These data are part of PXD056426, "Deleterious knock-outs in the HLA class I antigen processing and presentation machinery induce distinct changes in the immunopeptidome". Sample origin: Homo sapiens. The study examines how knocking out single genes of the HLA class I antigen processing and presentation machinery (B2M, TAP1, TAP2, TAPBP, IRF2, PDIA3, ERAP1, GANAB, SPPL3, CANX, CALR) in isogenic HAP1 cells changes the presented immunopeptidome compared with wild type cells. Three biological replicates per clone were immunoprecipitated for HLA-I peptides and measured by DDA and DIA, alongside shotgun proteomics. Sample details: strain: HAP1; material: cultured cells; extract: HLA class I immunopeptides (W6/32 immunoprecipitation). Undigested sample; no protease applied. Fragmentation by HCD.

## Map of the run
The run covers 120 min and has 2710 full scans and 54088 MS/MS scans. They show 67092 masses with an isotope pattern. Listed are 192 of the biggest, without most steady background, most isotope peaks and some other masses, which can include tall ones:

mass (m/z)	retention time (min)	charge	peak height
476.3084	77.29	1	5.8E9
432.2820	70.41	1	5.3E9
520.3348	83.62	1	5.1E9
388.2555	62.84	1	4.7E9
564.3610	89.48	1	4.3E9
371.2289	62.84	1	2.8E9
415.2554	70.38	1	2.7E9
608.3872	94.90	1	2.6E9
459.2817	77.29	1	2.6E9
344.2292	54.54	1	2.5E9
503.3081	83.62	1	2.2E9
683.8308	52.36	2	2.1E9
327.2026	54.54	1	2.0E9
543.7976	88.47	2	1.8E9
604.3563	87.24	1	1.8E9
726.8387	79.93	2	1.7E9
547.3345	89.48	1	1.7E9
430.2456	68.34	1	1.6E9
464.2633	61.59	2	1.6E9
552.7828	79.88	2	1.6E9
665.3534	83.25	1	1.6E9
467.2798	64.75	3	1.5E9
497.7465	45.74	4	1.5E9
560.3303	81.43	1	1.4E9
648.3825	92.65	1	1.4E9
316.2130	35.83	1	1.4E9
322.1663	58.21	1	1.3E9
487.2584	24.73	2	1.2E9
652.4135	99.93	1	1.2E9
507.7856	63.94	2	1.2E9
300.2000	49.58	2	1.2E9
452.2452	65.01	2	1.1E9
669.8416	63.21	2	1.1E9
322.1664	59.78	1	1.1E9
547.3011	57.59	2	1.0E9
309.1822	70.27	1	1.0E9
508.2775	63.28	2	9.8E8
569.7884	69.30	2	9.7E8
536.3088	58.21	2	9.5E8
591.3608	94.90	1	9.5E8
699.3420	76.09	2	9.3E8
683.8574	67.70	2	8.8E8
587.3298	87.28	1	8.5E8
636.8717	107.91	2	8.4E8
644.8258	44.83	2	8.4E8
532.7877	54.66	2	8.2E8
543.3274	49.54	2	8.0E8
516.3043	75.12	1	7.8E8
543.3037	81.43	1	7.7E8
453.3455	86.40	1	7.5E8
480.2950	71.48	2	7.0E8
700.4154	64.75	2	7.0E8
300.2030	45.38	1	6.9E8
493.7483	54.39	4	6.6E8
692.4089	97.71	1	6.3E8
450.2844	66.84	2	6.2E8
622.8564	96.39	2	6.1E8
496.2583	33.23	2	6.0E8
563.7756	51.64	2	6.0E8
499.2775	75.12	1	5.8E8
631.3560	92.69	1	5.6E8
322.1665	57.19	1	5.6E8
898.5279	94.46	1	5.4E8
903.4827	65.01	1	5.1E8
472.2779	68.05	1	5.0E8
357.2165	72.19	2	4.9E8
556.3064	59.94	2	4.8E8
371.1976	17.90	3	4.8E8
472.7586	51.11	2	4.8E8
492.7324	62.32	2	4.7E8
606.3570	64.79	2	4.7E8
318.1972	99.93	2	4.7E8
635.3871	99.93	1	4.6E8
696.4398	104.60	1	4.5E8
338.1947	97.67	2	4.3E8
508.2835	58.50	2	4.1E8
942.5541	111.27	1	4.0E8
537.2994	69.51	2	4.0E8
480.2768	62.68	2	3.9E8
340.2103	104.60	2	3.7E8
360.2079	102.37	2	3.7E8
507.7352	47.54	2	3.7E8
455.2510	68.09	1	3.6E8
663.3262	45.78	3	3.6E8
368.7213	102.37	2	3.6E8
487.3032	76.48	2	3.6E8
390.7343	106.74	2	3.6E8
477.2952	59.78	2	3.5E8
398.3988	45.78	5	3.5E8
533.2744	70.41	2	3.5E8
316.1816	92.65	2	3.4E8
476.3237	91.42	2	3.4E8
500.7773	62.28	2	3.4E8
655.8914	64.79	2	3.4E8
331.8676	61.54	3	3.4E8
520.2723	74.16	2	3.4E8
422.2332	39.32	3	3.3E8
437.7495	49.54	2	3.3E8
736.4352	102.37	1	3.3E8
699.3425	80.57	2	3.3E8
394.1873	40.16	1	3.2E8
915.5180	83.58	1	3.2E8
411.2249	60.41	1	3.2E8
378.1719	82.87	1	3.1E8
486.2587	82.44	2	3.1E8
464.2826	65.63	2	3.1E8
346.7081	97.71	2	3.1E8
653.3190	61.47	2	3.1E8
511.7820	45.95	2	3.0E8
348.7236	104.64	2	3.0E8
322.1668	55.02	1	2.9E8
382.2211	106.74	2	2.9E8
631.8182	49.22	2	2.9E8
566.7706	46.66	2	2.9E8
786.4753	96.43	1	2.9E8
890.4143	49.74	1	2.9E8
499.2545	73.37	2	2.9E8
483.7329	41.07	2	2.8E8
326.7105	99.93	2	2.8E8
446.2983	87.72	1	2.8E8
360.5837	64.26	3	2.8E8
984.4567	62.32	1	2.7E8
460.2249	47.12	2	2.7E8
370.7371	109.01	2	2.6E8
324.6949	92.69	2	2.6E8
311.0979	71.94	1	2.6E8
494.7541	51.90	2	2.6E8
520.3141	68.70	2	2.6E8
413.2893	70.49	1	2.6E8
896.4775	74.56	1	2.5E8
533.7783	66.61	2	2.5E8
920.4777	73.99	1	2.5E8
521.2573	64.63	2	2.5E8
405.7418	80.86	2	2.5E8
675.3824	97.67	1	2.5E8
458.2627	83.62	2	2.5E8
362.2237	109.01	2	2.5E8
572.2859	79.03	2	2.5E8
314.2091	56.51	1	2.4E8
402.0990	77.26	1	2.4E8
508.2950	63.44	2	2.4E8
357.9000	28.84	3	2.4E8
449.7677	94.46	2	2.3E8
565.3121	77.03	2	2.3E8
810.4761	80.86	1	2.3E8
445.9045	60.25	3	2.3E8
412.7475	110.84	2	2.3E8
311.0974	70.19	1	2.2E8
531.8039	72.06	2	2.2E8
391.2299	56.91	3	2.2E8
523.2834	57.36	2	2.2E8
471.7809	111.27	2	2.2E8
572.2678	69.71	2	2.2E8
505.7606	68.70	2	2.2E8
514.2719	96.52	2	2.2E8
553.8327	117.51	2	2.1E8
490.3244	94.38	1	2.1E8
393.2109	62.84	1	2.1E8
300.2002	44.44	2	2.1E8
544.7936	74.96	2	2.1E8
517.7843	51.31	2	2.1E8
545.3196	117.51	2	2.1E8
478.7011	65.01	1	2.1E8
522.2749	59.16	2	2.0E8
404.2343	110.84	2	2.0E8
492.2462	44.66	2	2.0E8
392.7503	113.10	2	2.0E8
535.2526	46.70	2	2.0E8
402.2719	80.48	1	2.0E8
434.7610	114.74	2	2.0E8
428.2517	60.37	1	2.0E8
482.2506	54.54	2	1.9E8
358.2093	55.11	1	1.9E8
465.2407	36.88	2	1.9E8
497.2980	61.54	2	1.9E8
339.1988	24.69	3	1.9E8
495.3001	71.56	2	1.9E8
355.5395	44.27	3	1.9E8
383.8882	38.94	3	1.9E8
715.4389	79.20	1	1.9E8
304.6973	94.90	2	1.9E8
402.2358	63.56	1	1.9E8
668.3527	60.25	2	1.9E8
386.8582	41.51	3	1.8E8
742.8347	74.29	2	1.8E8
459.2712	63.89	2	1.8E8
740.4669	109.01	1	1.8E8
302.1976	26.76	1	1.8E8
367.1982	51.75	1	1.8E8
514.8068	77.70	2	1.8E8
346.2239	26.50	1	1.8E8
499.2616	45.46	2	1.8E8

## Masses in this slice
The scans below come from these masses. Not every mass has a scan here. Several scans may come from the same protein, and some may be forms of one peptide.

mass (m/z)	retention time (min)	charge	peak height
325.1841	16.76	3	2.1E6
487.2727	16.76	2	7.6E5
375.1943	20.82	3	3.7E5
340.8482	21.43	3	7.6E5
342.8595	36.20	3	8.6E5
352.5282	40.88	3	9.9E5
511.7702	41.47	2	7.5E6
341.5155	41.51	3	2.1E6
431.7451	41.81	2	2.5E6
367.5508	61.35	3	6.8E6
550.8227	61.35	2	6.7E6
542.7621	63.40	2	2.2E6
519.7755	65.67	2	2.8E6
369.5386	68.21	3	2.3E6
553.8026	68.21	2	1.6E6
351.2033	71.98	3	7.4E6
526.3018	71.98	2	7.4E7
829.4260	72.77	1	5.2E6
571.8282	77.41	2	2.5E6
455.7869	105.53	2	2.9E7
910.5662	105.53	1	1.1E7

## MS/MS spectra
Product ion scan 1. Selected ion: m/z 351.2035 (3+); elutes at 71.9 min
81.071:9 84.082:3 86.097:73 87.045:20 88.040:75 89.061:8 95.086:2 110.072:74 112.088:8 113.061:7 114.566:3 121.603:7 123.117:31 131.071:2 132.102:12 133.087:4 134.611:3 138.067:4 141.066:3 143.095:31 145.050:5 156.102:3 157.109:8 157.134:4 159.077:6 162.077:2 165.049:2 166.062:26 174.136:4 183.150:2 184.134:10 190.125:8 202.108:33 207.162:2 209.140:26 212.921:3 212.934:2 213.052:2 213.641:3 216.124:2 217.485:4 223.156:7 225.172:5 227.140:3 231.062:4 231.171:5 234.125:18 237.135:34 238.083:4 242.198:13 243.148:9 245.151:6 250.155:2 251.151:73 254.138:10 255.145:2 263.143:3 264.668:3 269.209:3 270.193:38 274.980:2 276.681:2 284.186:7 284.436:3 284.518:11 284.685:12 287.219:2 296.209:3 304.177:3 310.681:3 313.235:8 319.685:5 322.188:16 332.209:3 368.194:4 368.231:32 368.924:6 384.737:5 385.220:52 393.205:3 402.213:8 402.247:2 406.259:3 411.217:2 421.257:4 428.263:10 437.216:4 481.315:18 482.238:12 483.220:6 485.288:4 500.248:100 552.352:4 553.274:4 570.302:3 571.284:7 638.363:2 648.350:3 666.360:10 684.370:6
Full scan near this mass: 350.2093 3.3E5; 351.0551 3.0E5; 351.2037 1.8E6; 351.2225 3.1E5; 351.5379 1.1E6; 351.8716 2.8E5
Call: RLDDAIHVL 99%
Assigned peaks: y1 +L at 132.102, y2 +V at 231.171, y3 +H at 368.231, y4 +I at 481.315, y5 +A at 552.352, y5(2+) at 276.681, b2 +RL at 270.193, b3 +D at 385.220, b4 +D at 500.248, b5 +A at 571.284, b6 +I at 684.370, b7(2+) +H at 411.217, b3-NH3 at 368.194, b4-H2O at 482.238, b4-NH3 at 483.220, b5-H2O at 553.274, b6-H2O at 666.360, b7-H2O(2+) at 402.213, a2 at 242.198, internal HV-CO at 209.140, internal IH-CO at 223.156, internal DD at 231.062, internal HV at 237.135, internal IH at 251.151, internal AIH at 322.188, internal AIHV at 421.257, internal DAIH at 437.216, imm. L/I at 86.097, imm. D at 88.040, imm. H at 110.072, imm. R-NH3 at 112.088

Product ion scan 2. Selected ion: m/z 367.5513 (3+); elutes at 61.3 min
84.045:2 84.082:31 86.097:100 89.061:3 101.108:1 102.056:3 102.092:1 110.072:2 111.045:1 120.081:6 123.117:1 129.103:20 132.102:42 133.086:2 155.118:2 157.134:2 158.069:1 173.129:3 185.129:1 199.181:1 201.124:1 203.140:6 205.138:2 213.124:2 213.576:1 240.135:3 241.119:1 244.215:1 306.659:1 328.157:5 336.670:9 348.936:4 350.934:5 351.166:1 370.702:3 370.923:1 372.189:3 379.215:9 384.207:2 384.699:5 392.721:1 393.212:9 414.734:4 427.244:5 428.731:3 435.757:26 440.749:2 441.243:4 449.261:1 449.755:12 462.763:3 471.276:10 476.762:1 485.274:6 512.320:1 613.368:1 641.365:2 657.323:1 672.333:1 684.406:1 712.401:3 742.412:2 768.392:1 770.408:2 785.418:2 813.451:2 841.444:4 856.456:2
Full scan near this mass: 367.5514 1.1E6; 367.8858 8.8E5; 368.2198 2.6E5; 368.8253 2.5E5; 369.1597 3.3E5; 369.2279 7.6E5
Call: KEEERLIAL 99%
Assigned peaks: y1 +L at 132.102, y2 +A at 203.140, b5 at 672.333, b5(2+) at 336.670, b6 +L at 785.418, b6(2+) at 393.212, b7(2+) +I at 449.755, b8(2+) +A at 485.274, y2-H2O at 185.129, b2-H2O at 240.135, b2-NH3 at 241.119, b5-NH3(2+) at 328.157, b6-NH3 at 768.392, b6-H2O(2+) at 384.207, b6-NH3(2+) at 384.699, b7-H2O(2+) at 440.749, b7-NH3(2+) at 441.243, b8-NH3(2+) at 476.762, a1 at 101.108, internal ERLI at 512.320, imm. E-H2O at 84.045, imm. K-NH3 at 84.082, imm. L/I at 86.097, imm. E at 102.056

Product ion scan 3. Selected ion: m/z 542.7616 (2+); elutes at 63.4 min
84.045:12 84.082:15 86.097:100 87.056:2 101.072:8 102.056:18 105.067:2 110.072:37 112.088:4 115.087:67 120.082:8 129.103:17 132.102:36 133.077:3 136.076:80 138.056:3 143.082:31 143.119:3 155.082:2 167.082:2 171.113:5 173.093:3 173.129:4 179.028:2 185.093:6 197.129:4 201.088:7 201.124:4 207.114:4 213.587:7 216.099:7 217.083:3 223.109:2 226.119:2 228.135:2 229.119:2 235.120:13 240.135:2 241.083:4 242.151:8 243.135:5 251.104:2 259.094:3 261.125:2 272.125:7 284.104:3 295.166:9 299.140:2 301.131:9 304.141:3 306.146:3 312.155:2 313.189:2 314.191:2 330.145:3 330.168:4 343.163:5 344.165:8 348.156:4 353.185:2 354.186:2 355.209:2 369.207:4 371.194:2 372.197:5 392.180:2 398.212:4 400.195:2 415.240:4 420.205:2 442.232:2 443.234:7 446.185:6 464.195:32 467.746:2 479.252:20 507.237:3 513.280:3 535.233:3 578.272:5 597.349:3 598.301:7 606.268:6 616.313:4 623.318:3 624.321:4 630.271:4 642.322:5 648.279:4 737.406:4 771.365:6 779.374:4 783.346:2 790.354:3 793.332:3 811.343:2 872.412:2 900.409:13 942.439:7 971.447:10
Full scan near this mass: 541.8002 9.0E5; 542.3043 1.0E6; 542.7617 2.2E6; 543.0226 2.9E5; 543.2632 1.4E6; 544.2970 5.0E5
Call: AAYYHPSYL 99%
Assigned peaks: y1 +L at 132.102, y2 +Y at 295.166, y4 +PS at 479.252, y5 +H at 616.313, y6 +Y at 779.374, y7 +Y at 942.439, y8(2+) +A at 507.237, b2 +AA at 143.082, b3 +Y at 306.146, b5 +YH at 606.268, b7 +PS at 790.354, y5-H2O at 598.301, b6-H2O(2+) at 343.163, a2 at 115.087, a5 at 578.272, internal PS-H2O at 167.082, internal PS at 185.093, internal SY-CO at 223.109, internal HP at 235.120, internal SY at 251.104, internal YH at 301.131, internal PSY-H2O at 330.145, internal PSY at 348.156, internal YYH at 464.195, internal AYYH at 535.233, imm. L/I at 86.097, imm. H at 110.072, imm. Y at 136.076

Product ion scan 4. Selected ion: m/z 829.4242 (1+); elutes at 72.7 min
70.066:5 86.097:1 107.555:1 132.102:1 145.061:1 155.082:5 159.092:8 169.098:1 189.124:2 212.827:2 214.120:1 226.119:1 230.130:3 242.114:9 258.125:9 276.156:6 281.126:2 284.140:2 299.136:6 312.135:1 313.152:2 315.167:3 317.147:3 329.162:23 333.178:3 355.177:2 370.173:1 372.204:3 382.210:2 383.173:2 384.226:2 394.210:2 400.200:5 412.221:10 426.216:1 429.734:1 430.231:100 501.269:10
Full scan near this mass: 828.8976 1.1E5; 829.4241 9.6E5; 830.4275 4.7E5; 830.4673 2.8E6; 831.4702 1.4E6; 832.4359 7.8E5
Call: no peptide assigned

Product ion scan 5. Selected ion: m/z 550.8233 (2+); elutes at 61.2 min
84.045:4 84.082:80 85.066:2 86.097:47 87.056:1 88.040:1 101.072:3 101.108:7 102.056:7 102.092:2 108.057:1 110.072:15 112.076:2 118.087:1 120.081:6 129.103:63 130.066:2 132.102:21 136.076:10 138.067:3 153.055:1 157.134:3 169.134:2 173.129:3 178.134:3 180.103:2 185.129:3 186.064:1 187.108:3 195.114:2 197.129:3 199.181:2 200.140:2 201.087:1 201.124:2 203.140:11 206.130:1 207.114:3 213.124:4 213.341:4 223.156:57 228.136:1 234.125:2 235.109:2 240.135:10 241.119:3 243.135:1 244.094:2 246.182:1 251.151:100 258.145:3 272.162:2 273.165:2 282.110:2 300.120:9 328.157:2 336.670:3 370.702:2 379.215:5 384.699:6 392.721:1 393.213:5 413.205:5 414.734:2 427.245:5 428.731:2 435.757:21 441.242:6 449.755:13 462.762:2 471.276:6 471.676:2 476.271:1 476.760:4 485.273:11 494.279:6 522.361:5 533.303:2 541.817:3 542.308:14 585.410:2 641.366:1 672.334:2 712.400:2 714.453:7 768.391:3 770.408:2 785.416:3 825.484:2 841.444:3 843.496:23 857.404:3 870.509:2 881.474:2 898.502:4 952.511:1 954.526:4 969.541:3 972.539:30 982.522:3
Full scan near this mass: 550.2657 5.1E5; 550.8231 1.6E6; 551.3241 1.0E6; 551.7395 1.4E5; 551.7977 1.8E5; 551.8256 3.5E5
Same neutral mass as scan 2, in a different charge state and at about the same time. Shared peaks include that scan's b5, b5(2+), b6, b6(2+), b7(2+), b8(2+), y1 and y2.
Call: KEEERLIAL 99%
Assigned peaks: y1 +L at 132.102, y2 +A at 203.140, y5 +RLI at 585.410, y6 +E at 714.453, y7 +E at 843.496, y8 +E at 972.539, b2 +KE at 258.145, b5 +EER at 672.334, b5(2+) at 336.670, b6 +L at 785.416, b6(2+) at 393.213, b7 +I at 898.502, b7(2+) at 449.755, b8 +A at 969.541, b8(2+) at 485.273, y2-H2O at 185.129, y7-H2O at 825.484, y8-H2O at 954.526, b2-H2O at 240.135, b2-NH3 at 241.119, b5-NH3(2+) at 328.157, b6-NH3 at 768.391, b6-NH3(2+) at 384.699, b7-NH3 at 881.474, b7-NH3(2+) at 441.242, b8-NH3 at 952.511, b8-H2O(2+) at 476.271, b8-NH3(2+) at 476.760, a1 at 101.108, a7 at 870.509, precursor-H2O(2+) at 541.817, precursor-NH3(2+) at 542.308, imm. E-H2O at 84.045, imm. K-NH3 at 84.082, imm. L/I at 86.097, imm. E at 102.056

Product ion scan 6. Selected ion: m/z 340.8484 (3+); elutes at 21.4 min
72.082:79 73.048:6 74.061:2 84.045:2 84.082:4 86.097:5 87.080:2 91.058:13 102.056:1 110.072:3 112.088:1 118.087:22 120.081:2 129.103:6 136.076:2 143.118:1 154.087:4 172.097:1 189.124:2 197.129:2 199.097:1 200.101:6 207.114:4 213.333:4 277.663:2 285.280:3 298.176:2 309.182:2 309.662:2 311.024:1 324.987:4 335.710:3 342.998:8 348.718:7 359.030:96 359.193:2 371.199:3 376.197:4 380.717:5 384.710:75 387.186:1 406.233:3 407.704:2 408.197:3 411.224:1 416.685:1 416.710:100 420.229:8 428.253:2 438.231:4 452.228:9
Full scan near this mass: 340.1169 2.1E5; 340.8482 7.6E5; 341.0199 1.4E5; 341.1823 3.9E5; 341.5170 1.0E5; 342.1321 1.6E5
Call: RM(+15.99)SARVDAV 40% / RM(+15.99)ASRVDAV 35% / none of these 25%
More than one peptide fits the precursor and some of the fragments.
Assigned peaks (top candidate): y1 +V at 118.087, y2 +A at 189.124, b5(2+) at 309.662, b6(2+) +V at 359.193, b7(2+) +D at 416.710, b8(2+) +A at 452.228, b7-H2O(2+) at 407.704, b7-NH3(2+) at 408.197, imm. V at 72.082, imm. R-NH3 at 112.088

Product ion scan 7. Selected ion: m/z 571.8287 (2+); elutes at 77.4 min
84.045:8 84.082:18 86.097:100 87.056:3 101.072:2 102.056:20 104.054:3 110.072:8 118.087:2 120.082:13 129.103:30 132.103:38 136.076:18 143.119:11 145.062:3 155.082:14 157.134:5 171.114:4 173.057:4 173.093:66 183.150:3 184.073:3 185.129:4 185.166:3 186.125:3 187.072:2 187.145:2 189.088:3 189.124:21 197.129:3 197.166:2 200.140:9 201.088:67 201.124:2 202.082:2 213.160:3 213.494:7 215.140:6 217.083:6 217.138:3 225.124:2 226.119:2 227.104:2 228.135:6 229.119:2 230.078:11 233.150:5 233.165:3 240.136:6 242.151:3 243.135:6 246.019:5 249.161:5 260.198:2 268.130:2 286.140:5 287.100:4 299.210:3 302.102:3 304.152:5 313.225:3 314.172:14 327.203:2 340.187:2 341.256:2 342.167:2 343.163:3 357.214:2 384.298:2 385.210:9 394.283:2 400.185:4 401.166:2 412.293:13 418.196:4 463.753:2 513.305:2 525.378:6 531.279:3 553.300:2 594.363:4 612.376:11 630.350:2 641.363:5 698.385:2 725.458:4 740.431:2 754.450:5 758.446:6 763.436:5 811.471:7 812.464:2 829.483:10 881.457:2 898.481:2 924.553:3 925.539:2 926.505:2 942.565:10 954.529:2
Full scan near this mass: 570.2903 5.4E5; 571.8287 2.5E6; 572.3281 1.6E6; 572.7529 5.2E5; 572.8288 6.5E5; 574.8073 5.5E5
Call: AELAKVINDGL 99%
Assigned peaks: y1 +L at 132.103, y2 +G at 189.124, y3 +D at 304.152, y4 +N at 418.196, y5 +I at 531.279, y6 +V at 630.350, y7 +K at 758.446, y8 +A at 829.483, y9 +L at 942.565, b2 +AE at 201.088, b3 +L at 314.172, b4 +A at 385.210, b5 +K at 513.305, b6 +V at 612.376, b7 +I at 725.458, b9 +ND at 954.529, y2-H2O at 171.114, y3-H2O at 286.140, y4-H2O at 400.185, y4-NH3 at 401.166, y7-H2O at 740.431, y8-H2O at 811.471, y9-H2O at 924.553, y9-NH3 at 925.539, b6-H2O at 594.363, a2 at 173.093, a4 at 357.214, internal DG-CO at 145.062, internal LA-CO at 157.134, internal DG at 173.057, internal LA at 185.129, internal VI-CO at 185.166, internal AK at 200.140, internal ND-CO at 202.082, internal VI at 213.160, internal EL-CO at 215.140, internal EL-H2O at 225.124, internal IN at 228.135, internal ND at 230.078, internal EL at 243.135, internal NDG at 287.100, internal AKV at 299.210, internal LAK at 313.225, internal VIN at 327.203, internal KVI at 341.256, internal IND at 343.163, internal LAKV at 412.293, imm. E-H2O at 84.045, imm. K-NH3 at 84.082, imm. L/I at 86.097, imm. N at 87.056, imm. E at 102.056

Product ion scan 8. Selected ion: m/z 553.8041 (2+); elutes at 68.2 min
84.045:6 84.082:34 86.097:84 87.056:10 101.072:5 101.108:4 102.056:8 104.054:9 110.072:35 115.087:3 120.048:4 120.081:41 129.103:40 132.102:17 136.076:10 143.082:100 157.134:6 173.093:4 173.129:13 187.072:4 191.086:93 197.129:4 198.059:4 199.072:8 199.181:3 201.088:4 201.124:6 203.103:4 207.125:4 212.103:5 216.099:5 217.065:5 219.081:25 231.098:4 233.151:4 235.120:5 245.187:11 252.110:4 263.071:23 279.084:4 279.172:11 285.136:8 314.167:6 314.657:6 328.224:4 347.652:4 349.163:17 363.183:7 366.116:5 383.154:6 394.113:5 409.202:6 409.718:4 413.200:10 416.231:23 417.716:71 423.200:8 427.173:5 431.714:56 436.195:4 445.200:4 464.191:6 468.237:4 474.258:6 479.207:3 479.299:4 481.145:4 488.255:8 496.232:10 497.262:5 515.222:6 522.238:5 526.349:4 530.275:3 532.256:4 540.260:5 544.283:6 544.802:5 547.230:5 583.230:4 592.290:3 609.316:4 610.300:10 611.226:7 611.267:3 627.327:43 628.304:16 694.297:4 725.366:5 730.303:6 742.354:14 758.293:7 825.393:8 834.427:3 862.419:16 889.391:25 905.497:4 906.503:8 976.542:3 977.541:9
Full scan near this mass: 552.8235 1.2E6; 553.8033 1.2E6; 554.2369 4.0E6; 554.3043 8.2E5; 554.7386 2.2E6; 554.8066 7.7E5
Call: NEDRLPHLL 98%
Assigned peaks: y1 +L at 132.102, y2 +L at 245.187, y4 +PH at 479.299, b4 at 515.222, b5 +L at 628.304, b5(2+) at 314.657, b6 +P at 725.366, b6(2+) at 363.183, b7 +H at 862.419, b7(2+) at 431.714, b8(2+) +L at 488.255, b5-H2O at 610.300, b7-NH3(2+) at 423.200, a1 at 87.056, a2 at 216.099, a7 at 834.427, precursor-H2O(2+) at 544.802, imm. E-H2O at 84.045, imm. L/I at 86.097, imm. E at 102.056, imm. H at 110.072
Likely also present: SMM(+15.99)DPNHFL [z=2] - b2 at 219.081, y2 at 279.172, b3 at 366.116, y3 at 416.231, b4 at 481.145, y4 at 530.275, y5 at 627.327, y6 at 742.354, y7 at 889.391

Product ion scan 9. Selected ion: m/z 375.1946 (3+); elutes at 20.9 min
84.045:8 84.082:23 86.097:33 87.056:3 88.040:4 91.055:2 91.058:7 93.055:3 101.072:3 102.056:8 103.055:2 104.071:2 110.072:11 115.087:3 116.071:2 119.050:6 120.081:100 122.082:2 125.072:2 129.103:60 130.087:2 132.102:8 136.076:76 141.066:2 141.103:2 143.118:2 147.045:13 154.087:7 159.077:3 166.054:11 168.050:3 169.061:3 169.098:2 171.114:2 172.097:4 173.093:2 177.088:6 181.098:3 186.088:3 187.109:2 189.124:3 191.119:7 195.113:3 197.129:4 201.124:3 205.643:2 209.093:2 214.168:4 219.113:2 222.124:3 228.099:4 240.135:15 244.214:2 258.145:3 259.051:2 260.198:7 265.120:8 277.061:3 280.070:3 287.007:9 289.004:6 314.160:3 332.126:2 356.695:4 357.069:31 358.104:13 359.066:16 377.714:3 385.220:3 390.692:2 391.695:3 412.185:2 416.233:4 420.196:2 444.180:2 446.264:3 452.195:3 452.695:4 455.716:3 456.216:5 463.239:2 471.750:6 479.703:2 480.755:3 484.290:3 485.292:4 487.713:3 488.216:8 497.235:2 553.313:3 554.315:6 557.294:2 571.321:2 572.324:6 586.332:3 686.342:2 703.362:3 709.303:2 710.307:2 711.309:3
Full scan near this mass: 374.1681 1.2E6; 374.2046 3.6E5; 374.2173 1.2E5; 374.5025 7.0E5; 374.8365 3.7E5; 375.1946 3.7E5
Call: YEKQEGEKL 95%
Assigned peaks: y1 +L at 132.102, y2 +K at 260.198, y4 +GE at 446.264, y6 +QE at 703.362, y7(2+) +K at 416.233, y8(2+) +E at 480.755, y5-H2O at 557.294, y6-NH3 at 686.342, y8-H2O(2+) at 471.750, a2 at 265.120, imm. E-H2O at 84.045, imm. K-NH3 at 84.082, imm. L/I at 86.097, imm. Q at 101.072, imm. E at 102.056, imm. Y at 136.076

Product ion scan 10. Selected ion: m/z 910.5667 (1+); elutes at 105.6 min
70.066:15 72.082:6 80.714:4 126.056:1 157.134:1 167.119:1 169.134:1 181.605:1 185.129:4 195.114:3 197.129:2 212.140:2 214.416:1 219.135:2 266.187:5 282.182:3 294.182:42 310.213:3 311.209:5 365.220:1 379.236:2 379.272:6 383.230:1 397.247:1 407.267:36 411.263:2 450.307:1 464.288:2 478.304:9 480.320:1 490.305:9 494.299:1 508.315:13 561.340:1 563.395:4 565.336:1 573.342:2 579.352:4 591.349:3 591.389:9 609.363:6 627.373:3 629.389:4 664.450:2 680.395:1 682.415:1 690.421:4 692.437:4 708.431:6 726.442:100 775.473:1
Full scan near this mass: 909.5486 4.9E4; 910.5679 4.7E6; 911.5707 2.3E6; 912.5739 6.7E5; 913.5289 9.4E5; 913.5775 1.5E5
Call: ALPPVLTTV 99%
Assigned peaks: y2 +TV at 219.135, y6 at 629.389, y7 +P at 726.442, b2 +AL at 185.129, b3 +P at 282.182, b4 +P at 379.236, b5 +V at 478.304, b6 +L at 591.389, b7 +T at 692.437, y7-H2O at 708.431, b8-H2O at 775.473, a2 at 157.134, a5 at 450.307, a6 at 563.395, internal PP-CO at 167.119, internal PV-CO at 169.134, internal PP at 195.114, internal PV at 197.129, internal PPV at 294.182, internal PVL at 310.213, internal LPPV at 407.267, internal PVLT at 411.263, internal PPVLT at 508.315, internal PPVLTT at 609.363, imm. P at 70.066, imm. V at 72.082

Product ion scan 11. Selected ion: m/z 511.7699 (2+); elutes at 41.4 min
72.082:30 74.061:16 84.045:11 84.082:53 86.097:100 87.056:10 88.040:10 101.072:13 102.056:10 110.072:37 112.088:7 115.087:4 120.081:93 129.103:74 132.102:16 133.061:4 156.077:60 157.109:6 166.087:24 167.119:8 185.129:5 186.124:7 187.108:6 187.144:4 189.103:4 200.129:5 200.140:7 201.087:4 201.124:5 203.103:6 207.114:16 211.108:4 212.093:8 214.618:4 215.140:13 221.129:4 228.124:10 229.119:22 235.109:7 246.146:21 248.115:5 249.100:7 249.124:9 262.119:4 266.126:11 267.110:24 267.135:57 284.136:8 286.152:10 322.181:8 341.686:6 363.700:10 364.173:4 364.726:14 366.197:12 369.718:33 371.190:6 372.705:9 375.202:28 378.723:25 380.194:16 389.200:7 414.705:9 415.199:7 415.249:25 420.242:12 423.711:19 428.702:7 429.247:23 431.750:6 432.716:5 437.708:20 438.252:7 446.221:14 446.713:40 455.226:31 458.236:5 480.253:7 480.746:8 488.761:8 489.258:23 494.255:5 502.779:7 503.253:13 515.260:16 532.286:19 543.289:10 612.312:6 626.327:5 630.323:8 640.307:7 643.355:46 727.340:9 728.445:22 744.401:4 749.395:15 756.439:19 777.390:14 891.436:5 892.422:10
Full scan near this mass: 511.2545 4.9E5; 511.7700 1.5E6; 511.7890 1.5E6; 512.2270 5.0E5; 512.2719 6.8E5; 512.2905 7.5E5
Call: REKESFNL 95%
Assigned peaks: y1 +L at 132.102, y2 +N at 246.146, b2 +RE at 286.152, b4 +KE at 543.289, b5 +S at 630.323, b6 +F at 777.390, b6(2+) at 389.200, b7 +N at 891.436, b7(2+) at 446.221, y2-NH3 at 229.119, y3-H2O at 375.202, b5-H2O at 612.312, b6-H2O(2+) at 380.194, b7-NH3(2+) at 437.708, a6 at 749.395, precursor-NH3(2+) at 503.253, imm. E-H2O at 84.045, imm. K-NH3 at 84.082, imm. L/I at 86.097, imm. N at 87.056, imm. E at 102.056, imm. R-NH3 at 112.088, imm. F at 120.081
Likely also present: REATGKITF [z=2] - y1 at 166.087, y2 at 267.135, b4 at 458.236, b5 at 515.260, b6 at 643.355, b7 at 756.439

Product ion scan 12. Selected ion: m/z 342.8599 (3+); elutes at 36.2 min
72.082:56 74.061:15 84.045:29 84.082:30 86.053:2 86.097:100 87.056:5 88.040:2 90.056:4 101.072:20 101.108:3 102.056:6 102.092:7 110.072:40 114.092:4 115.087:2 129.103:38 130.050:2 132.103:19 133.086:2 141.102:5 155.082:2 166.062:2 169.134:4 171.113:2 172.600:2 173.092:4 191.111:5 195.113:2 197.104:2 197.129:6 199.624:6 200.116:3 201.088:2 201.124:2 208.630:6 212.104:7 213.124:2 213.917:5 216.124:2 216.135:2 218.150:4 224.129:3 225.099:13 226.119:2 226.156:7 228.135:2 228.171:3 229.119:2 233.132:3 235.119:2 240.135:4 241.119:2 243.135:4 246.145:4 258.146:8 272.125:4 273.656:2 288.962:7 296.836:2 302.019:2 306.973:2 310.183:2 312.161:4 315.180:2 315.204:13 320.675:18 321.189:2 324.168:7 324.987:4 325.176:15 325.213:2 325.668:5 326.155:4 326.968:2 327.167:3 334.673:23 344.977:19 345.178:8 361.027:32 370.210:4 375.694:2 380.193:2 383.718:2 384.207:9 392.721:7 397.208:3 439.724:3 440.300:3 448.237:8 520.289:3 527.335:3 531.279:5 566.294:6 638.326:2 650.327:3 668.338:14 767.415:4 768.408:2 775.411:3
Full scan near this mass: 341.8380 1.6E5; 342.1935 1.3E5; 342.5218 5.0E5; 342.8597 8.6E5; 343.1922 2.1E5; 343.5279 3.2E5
Call: KESVSHVQL 99%
Assigned peaks: y1 +L at 132.103, y6(3+) at 228.135, b2 +KE at 258.146, b3 +S at 345.178, b3(2+) at 173.092, b5 +VS at 531.279, b6 +H at 668.338, b6(2+) at 334.673, b7(2+) +V at 384.207, b8(2+) +Q at 448.237, y1-H2O at 114.092, y2-NH3 at 243.135, y5-NH3 at 566.294, b2-H2O at 240.135, b2-NH3 at 241.119, b3-H2O at 327.167, b6-H2O at 650.327, b6-H2O(2+) at 325.668, b7-NH3(2+) at 375.694, b8-NH3(2+) at 439.724, a1 at 101.108, internal SH-CO at 197.104, internal SH at 225.099, internal VSH at 324.168, imm. V at 72.082, imm. E-H2O at 84.045, imm. K-NH3 at 84.082, imm. L/I at 86.097, imm. Q at 101.072, imm. E at 102.056, imm. H at 110.072

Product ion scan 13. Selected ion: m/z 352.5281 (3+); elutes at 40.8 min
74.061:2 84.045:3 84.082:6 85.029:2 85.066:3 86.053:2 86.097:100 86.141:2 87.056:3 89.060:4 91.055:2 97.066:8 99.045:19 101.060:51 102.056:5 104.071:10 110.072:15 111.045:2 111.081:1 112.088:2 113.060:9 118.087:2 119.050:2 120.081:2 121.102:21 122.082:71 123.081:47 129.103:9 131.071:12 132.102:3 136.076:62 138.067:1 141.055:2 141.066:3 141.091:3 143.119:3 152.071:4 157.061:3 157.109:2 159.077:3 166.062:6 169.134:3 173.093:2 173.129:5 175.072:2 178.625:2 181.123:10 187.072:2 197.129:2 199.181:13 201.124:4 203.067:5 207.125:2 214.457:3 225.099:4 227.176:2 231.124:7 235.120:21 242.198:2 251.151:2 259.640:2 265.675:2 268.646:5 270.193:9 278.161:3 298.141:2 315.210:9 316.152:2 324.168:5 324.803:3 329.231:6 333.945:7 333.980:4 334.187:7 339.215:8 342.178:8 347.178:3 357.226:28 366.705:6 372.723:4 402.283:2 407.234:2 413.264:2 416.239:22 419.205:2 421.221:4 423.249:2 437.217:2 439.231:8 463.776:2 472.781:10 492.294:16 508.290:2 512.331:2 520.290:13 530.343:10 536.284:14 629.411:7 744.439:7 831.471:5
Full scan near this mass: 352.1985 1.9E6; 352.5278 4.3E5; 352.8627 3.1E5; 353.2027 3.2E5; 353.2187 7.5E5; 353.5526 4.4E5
Call: RLSYPPHSV 99%
Assigned peaks: y1 +V at 118.087, y3 +HS at 342.178, y4 +P at 439.231, y5 +P at 536.284, y5(2+) at 268.646, b2 +RL at 270.193, b3 +S at 357.226, b4 +Y at 520.290, y3-H2O at 324.168, y4-H2O at 421.221, y5-H2O(2+) at 259.640, b3-H2O at 339.215, a2 at 242.198, a3 at 329.231, a4 at 492.294, internal PPHS at 419.205, imm. L/I at 86.097, imm. H at 110.072, imm. R-NH3 at 112.088, imm. Y at 136.076
Likely also present: ILSDVQRKV [z=3] - b2 at 227.176, y3 at 402.283, y4 at 530.343, y5 at 629.411, y6 at 744.439, y7 at 831.471

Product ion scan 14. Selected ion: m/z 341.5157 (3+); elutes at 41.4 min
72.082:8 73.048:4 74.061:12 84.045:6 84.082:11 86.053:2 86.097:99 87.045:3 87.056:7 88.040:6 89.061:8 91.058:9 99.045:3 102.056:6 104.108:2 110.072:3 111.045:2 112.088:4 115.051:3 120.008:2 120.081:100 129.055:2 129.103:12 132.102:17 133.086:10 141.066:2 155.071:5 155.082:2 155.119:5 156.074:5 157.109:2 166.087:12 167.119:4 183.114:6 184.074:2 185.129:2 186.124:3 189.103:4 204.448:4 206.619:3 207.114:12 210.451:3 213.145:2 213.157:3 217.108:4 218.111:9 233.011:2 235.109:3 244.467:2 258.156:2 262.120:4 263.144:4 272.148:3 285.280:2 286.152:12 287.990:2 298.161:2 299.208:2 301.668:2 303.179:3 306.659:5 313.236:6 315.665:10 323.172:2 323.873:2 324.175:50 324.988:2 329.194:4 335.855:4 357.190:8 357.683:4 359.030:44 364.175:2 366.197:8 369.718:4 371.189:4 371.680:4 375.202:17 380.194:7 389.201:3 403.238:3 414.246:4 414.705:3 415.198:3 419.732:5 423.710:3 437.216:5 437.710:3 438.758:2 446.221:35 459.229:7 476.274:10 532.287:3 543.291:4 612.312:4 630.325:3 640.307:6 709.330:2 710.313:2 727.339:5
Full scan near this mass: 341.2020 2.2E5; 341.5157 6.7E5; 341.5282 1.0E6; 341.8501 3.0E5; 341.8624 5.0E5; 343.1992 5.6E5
Same neutral mass as scan 11, at another charge and at about the same time. The peaks in common include scan 11's b2, b4, b5, b6(2+), b7(2+) and y1.
Call: REKESFNL 99%
Assigned peaks: y1 +L at 132.102, b2 +RE at 286.152, b3 +K at 414.246, b4 +E at 543.291, b4(2+) at 272.148, b5 +S at 630.325, b5(2+) at 315.665, b6(2+) +F at 389.201, b7(2+) +N at 446.221, y3-H2O at 375.202, b4-H2O(2+) at 263.144, b5-H2O at 612.312, b5-H2O(2+) at 306.659, b6-H2O(2+) at 380.194, b7-H2O(2+) at 437.216, b7-NH3(2+) at 437.710, a2 at 258.156, internal SF-CO at 207.114, internal SF at 235.109, internal FN at 262.120, imm. E-H2O at 84.045, imm. K-NH3 at 84.082, imm. L/I at 86.097, imm. N at 87.056, imm. E at 102.056, imm. R-NH3 at 112.088, imm. F at 120.081

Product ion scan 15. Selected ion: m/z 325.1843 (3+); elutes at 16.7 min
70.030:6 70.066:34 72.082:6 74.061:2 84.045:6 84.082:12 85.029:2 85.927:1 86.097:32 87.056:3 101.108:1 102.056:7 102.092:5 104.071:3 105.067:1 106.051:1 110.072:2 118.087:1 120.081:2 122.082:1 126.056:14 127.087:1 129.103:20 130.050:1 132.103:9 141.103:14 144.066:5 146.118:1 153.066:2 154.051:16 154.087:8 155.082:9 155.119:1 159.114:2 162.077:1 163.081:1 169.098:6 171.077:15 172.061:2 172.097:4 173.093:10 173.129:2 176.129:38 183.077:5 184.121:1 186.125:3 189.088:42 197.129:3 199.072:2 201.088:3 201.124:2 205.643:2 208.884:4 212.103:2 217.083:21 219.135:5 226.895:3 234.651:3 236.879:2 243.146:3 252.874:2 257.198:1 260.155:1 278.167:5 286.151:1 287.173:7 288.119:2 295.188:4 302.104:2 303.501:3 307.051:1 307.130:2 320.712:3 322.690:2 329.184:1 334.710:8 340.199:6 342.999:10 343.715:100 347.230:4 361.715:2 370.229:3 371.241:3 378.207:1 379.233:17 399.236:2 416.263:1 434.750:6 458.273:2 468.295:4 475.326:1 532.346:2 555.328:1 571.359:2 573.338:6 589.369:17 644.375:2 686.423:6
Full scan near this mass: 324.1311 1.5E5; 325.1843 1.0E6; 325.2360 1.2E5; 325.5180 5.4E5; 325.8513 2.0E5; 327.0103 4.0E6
Call: SEAPGGKKSL 99%
Assigned peaks: y1 +L at 132.103, y2 +S at 219.135, y3 +K at 347.230, y4 +K at 475.326, y5 +G at 532.346, y6 +G at 589.369, y6(2+) at 295.188, y7 +P at 686.423, y7(2+) at 343.715, y8(2+) +A at 379.233, b2 +SE at 217.083, b3 +A at 288.119, b8(2+) at 378.207, y2-H2O at 201.124, y6-H2O at 571.359, y7-H2O(2+) at 334.710, y8-H2O(2+) at 370.229, y9-H2O(2+) at 434.750, b2-H2O at 199.072, a2 at 189.088, internal PG-CO at 127.087, internal AP-CO at 141.103, internal PG at 155.082, internal AP at 169.098, internal EA-CO at 173.093, internal EA-H2O at 183.077, internal GK at 186.125, internal EA at 201.088, internal PGG at 212.103, internal GGK at 243.146, internal KK at 257.198, internal PGGK at 340.199, internal GGKK at 371.241, internal PGGKK at 468.295, internal PGGKKS at 555.328, imm. P at 70.066, imm. E-H2O at 84.045, imm. K-NH3 at 84.082, imm. L/I at 86.097, imm. K at 101.108, imm. E at 102.056

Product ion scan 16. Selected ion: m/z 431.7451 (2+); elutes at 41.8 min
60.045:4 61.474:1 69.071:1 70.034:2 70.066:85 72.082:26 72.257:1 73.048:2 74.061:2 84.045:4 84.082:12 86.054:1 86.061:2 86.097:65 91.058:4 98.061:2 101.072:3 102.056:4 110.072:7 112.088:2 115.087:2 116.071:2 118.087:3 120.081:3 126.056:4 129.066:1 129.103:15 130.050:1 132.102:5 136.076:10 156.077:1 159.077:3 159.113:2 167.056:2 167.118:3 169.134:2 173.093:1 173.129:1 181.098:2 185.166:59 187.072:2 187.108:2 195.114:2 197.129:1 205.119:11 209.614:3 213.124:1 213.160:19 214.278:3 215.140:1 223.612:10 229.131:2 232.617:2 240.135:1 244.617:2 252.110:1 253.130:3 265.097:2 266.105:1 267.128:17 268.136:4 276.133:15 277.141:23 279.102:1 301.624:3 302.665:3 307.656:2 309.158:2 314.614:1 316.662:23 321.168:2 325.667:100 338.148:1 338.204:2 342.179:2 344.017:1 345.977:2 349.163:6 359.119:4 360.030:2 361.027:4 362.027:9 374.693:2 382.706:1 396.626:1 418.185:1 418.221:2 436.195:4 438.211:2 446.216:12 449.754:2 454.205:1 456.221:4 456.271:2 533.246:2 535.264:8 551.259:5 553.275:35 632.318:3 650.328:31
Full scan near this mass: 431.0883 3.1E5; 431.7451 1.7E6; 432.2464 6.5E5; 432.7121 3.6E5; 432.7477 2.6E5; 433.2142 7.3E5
Call: IVPPGGHSV 99%
Assigned peaks: y1 +V at 118.087, y2 +S at 205.119, y3 +H at 342.179, y5 +GG at 456.221, y6 +P at 553.275, y6(2+) at 277.141, y7 +P at 650.328, y7(2+) at 325.667, b2 +IV at 213.160, y2-H2O at 187.108, y5-H2O at 438.211, y6-H2O at 535.264, y6-H2O(2+) at 268.136, y7-H2O at 632.318, y7-H2O(2+) at 316.662, a2 at 185.166, internal PP-CO at 167.118, internal VP-CO at 169.134, internal PP at 195.114, internal VP at 197.129, internal GGH at 252.110, internal PPGG at 309.158, internal PGGH at 349.163, internal PGGHS at 436.195, internal PPGGH at 446.216, internal PPGGHS at 533.246, imm. S at 60.045, imm. P at 70.066, imm. V at 72.082, imm. L/I at 86.097, imm. H at 110.072

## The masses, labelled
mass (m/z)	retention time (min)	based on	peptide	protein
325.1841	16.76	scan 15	SEAPGGKKSL	GSE1
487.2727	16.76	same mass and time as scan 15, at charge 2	SEAPGGKKSL	GSE1
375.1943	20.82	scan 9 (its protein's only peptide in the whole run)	YEKQEGEKL	ERCC2 (rests on one peptide)
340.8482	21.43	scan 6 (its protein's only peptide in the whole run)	RM(+15.99)SARVDAV (only a guess)	CHMP1B, if the peptide is right (rests on one peptide)
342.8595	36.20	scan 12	KESVSHVQL	WDR27
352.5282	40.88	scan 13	RLSYPPHSV	TCF12
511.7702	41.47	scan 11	REKESFNL	RNF40
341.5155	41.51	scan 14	REKESFNL	RNF40
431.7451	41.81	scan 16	IVPPGGHSV	GSE1
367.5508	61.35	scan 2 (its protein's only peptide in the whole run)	KEEERLIAL	SYNJ2 (rests on one peptide)
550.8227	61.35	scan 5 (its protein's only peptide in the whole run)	KEEERLIAL	SYNJ2 (rests on one peptide)
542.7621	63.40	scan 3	AAYYHPSYL	GSE1
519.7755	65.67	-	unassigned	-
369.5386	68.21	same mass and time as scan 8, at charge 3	NEDRLPHLL	RFC5
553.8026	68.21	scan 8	NEDRLPHLL	RFC5
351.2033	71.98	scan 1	RLDDAIHVL	TCF12 (or a close relative)
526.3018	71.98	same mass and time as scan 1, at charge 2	RLDDAIHVL	TCF12 (or a close relative)
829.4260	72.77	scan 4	unassigned	-
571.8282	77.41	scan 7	AELAKVINDGL	LARP1
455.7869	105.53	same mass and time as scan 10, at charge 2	ALPPVLTTV	LARP1
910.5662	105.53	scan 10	ALPPVLTTV	LARP1

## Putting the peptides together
- Scans 1 and 13: 2 peptides of Transcription factor 12 (TCF12, Q99081). These scans cover residues 274-282 and 406-414 of its 682 residues. 1 of the peptides could also come from a close relative.
- Scans 3, 15 and 16: 3 peptides of Genetic suppressor element 1 (GSE1, Q14687). These scans cover residues 109-117, 247-255 and 977-986 of its 1217 residues.
- Scans 7 and 10: 2 peptides of La-related protein 1 (LARP1, Q6PKG0). These scans cover residues 131-139 and 673-683 of its 1096 residues.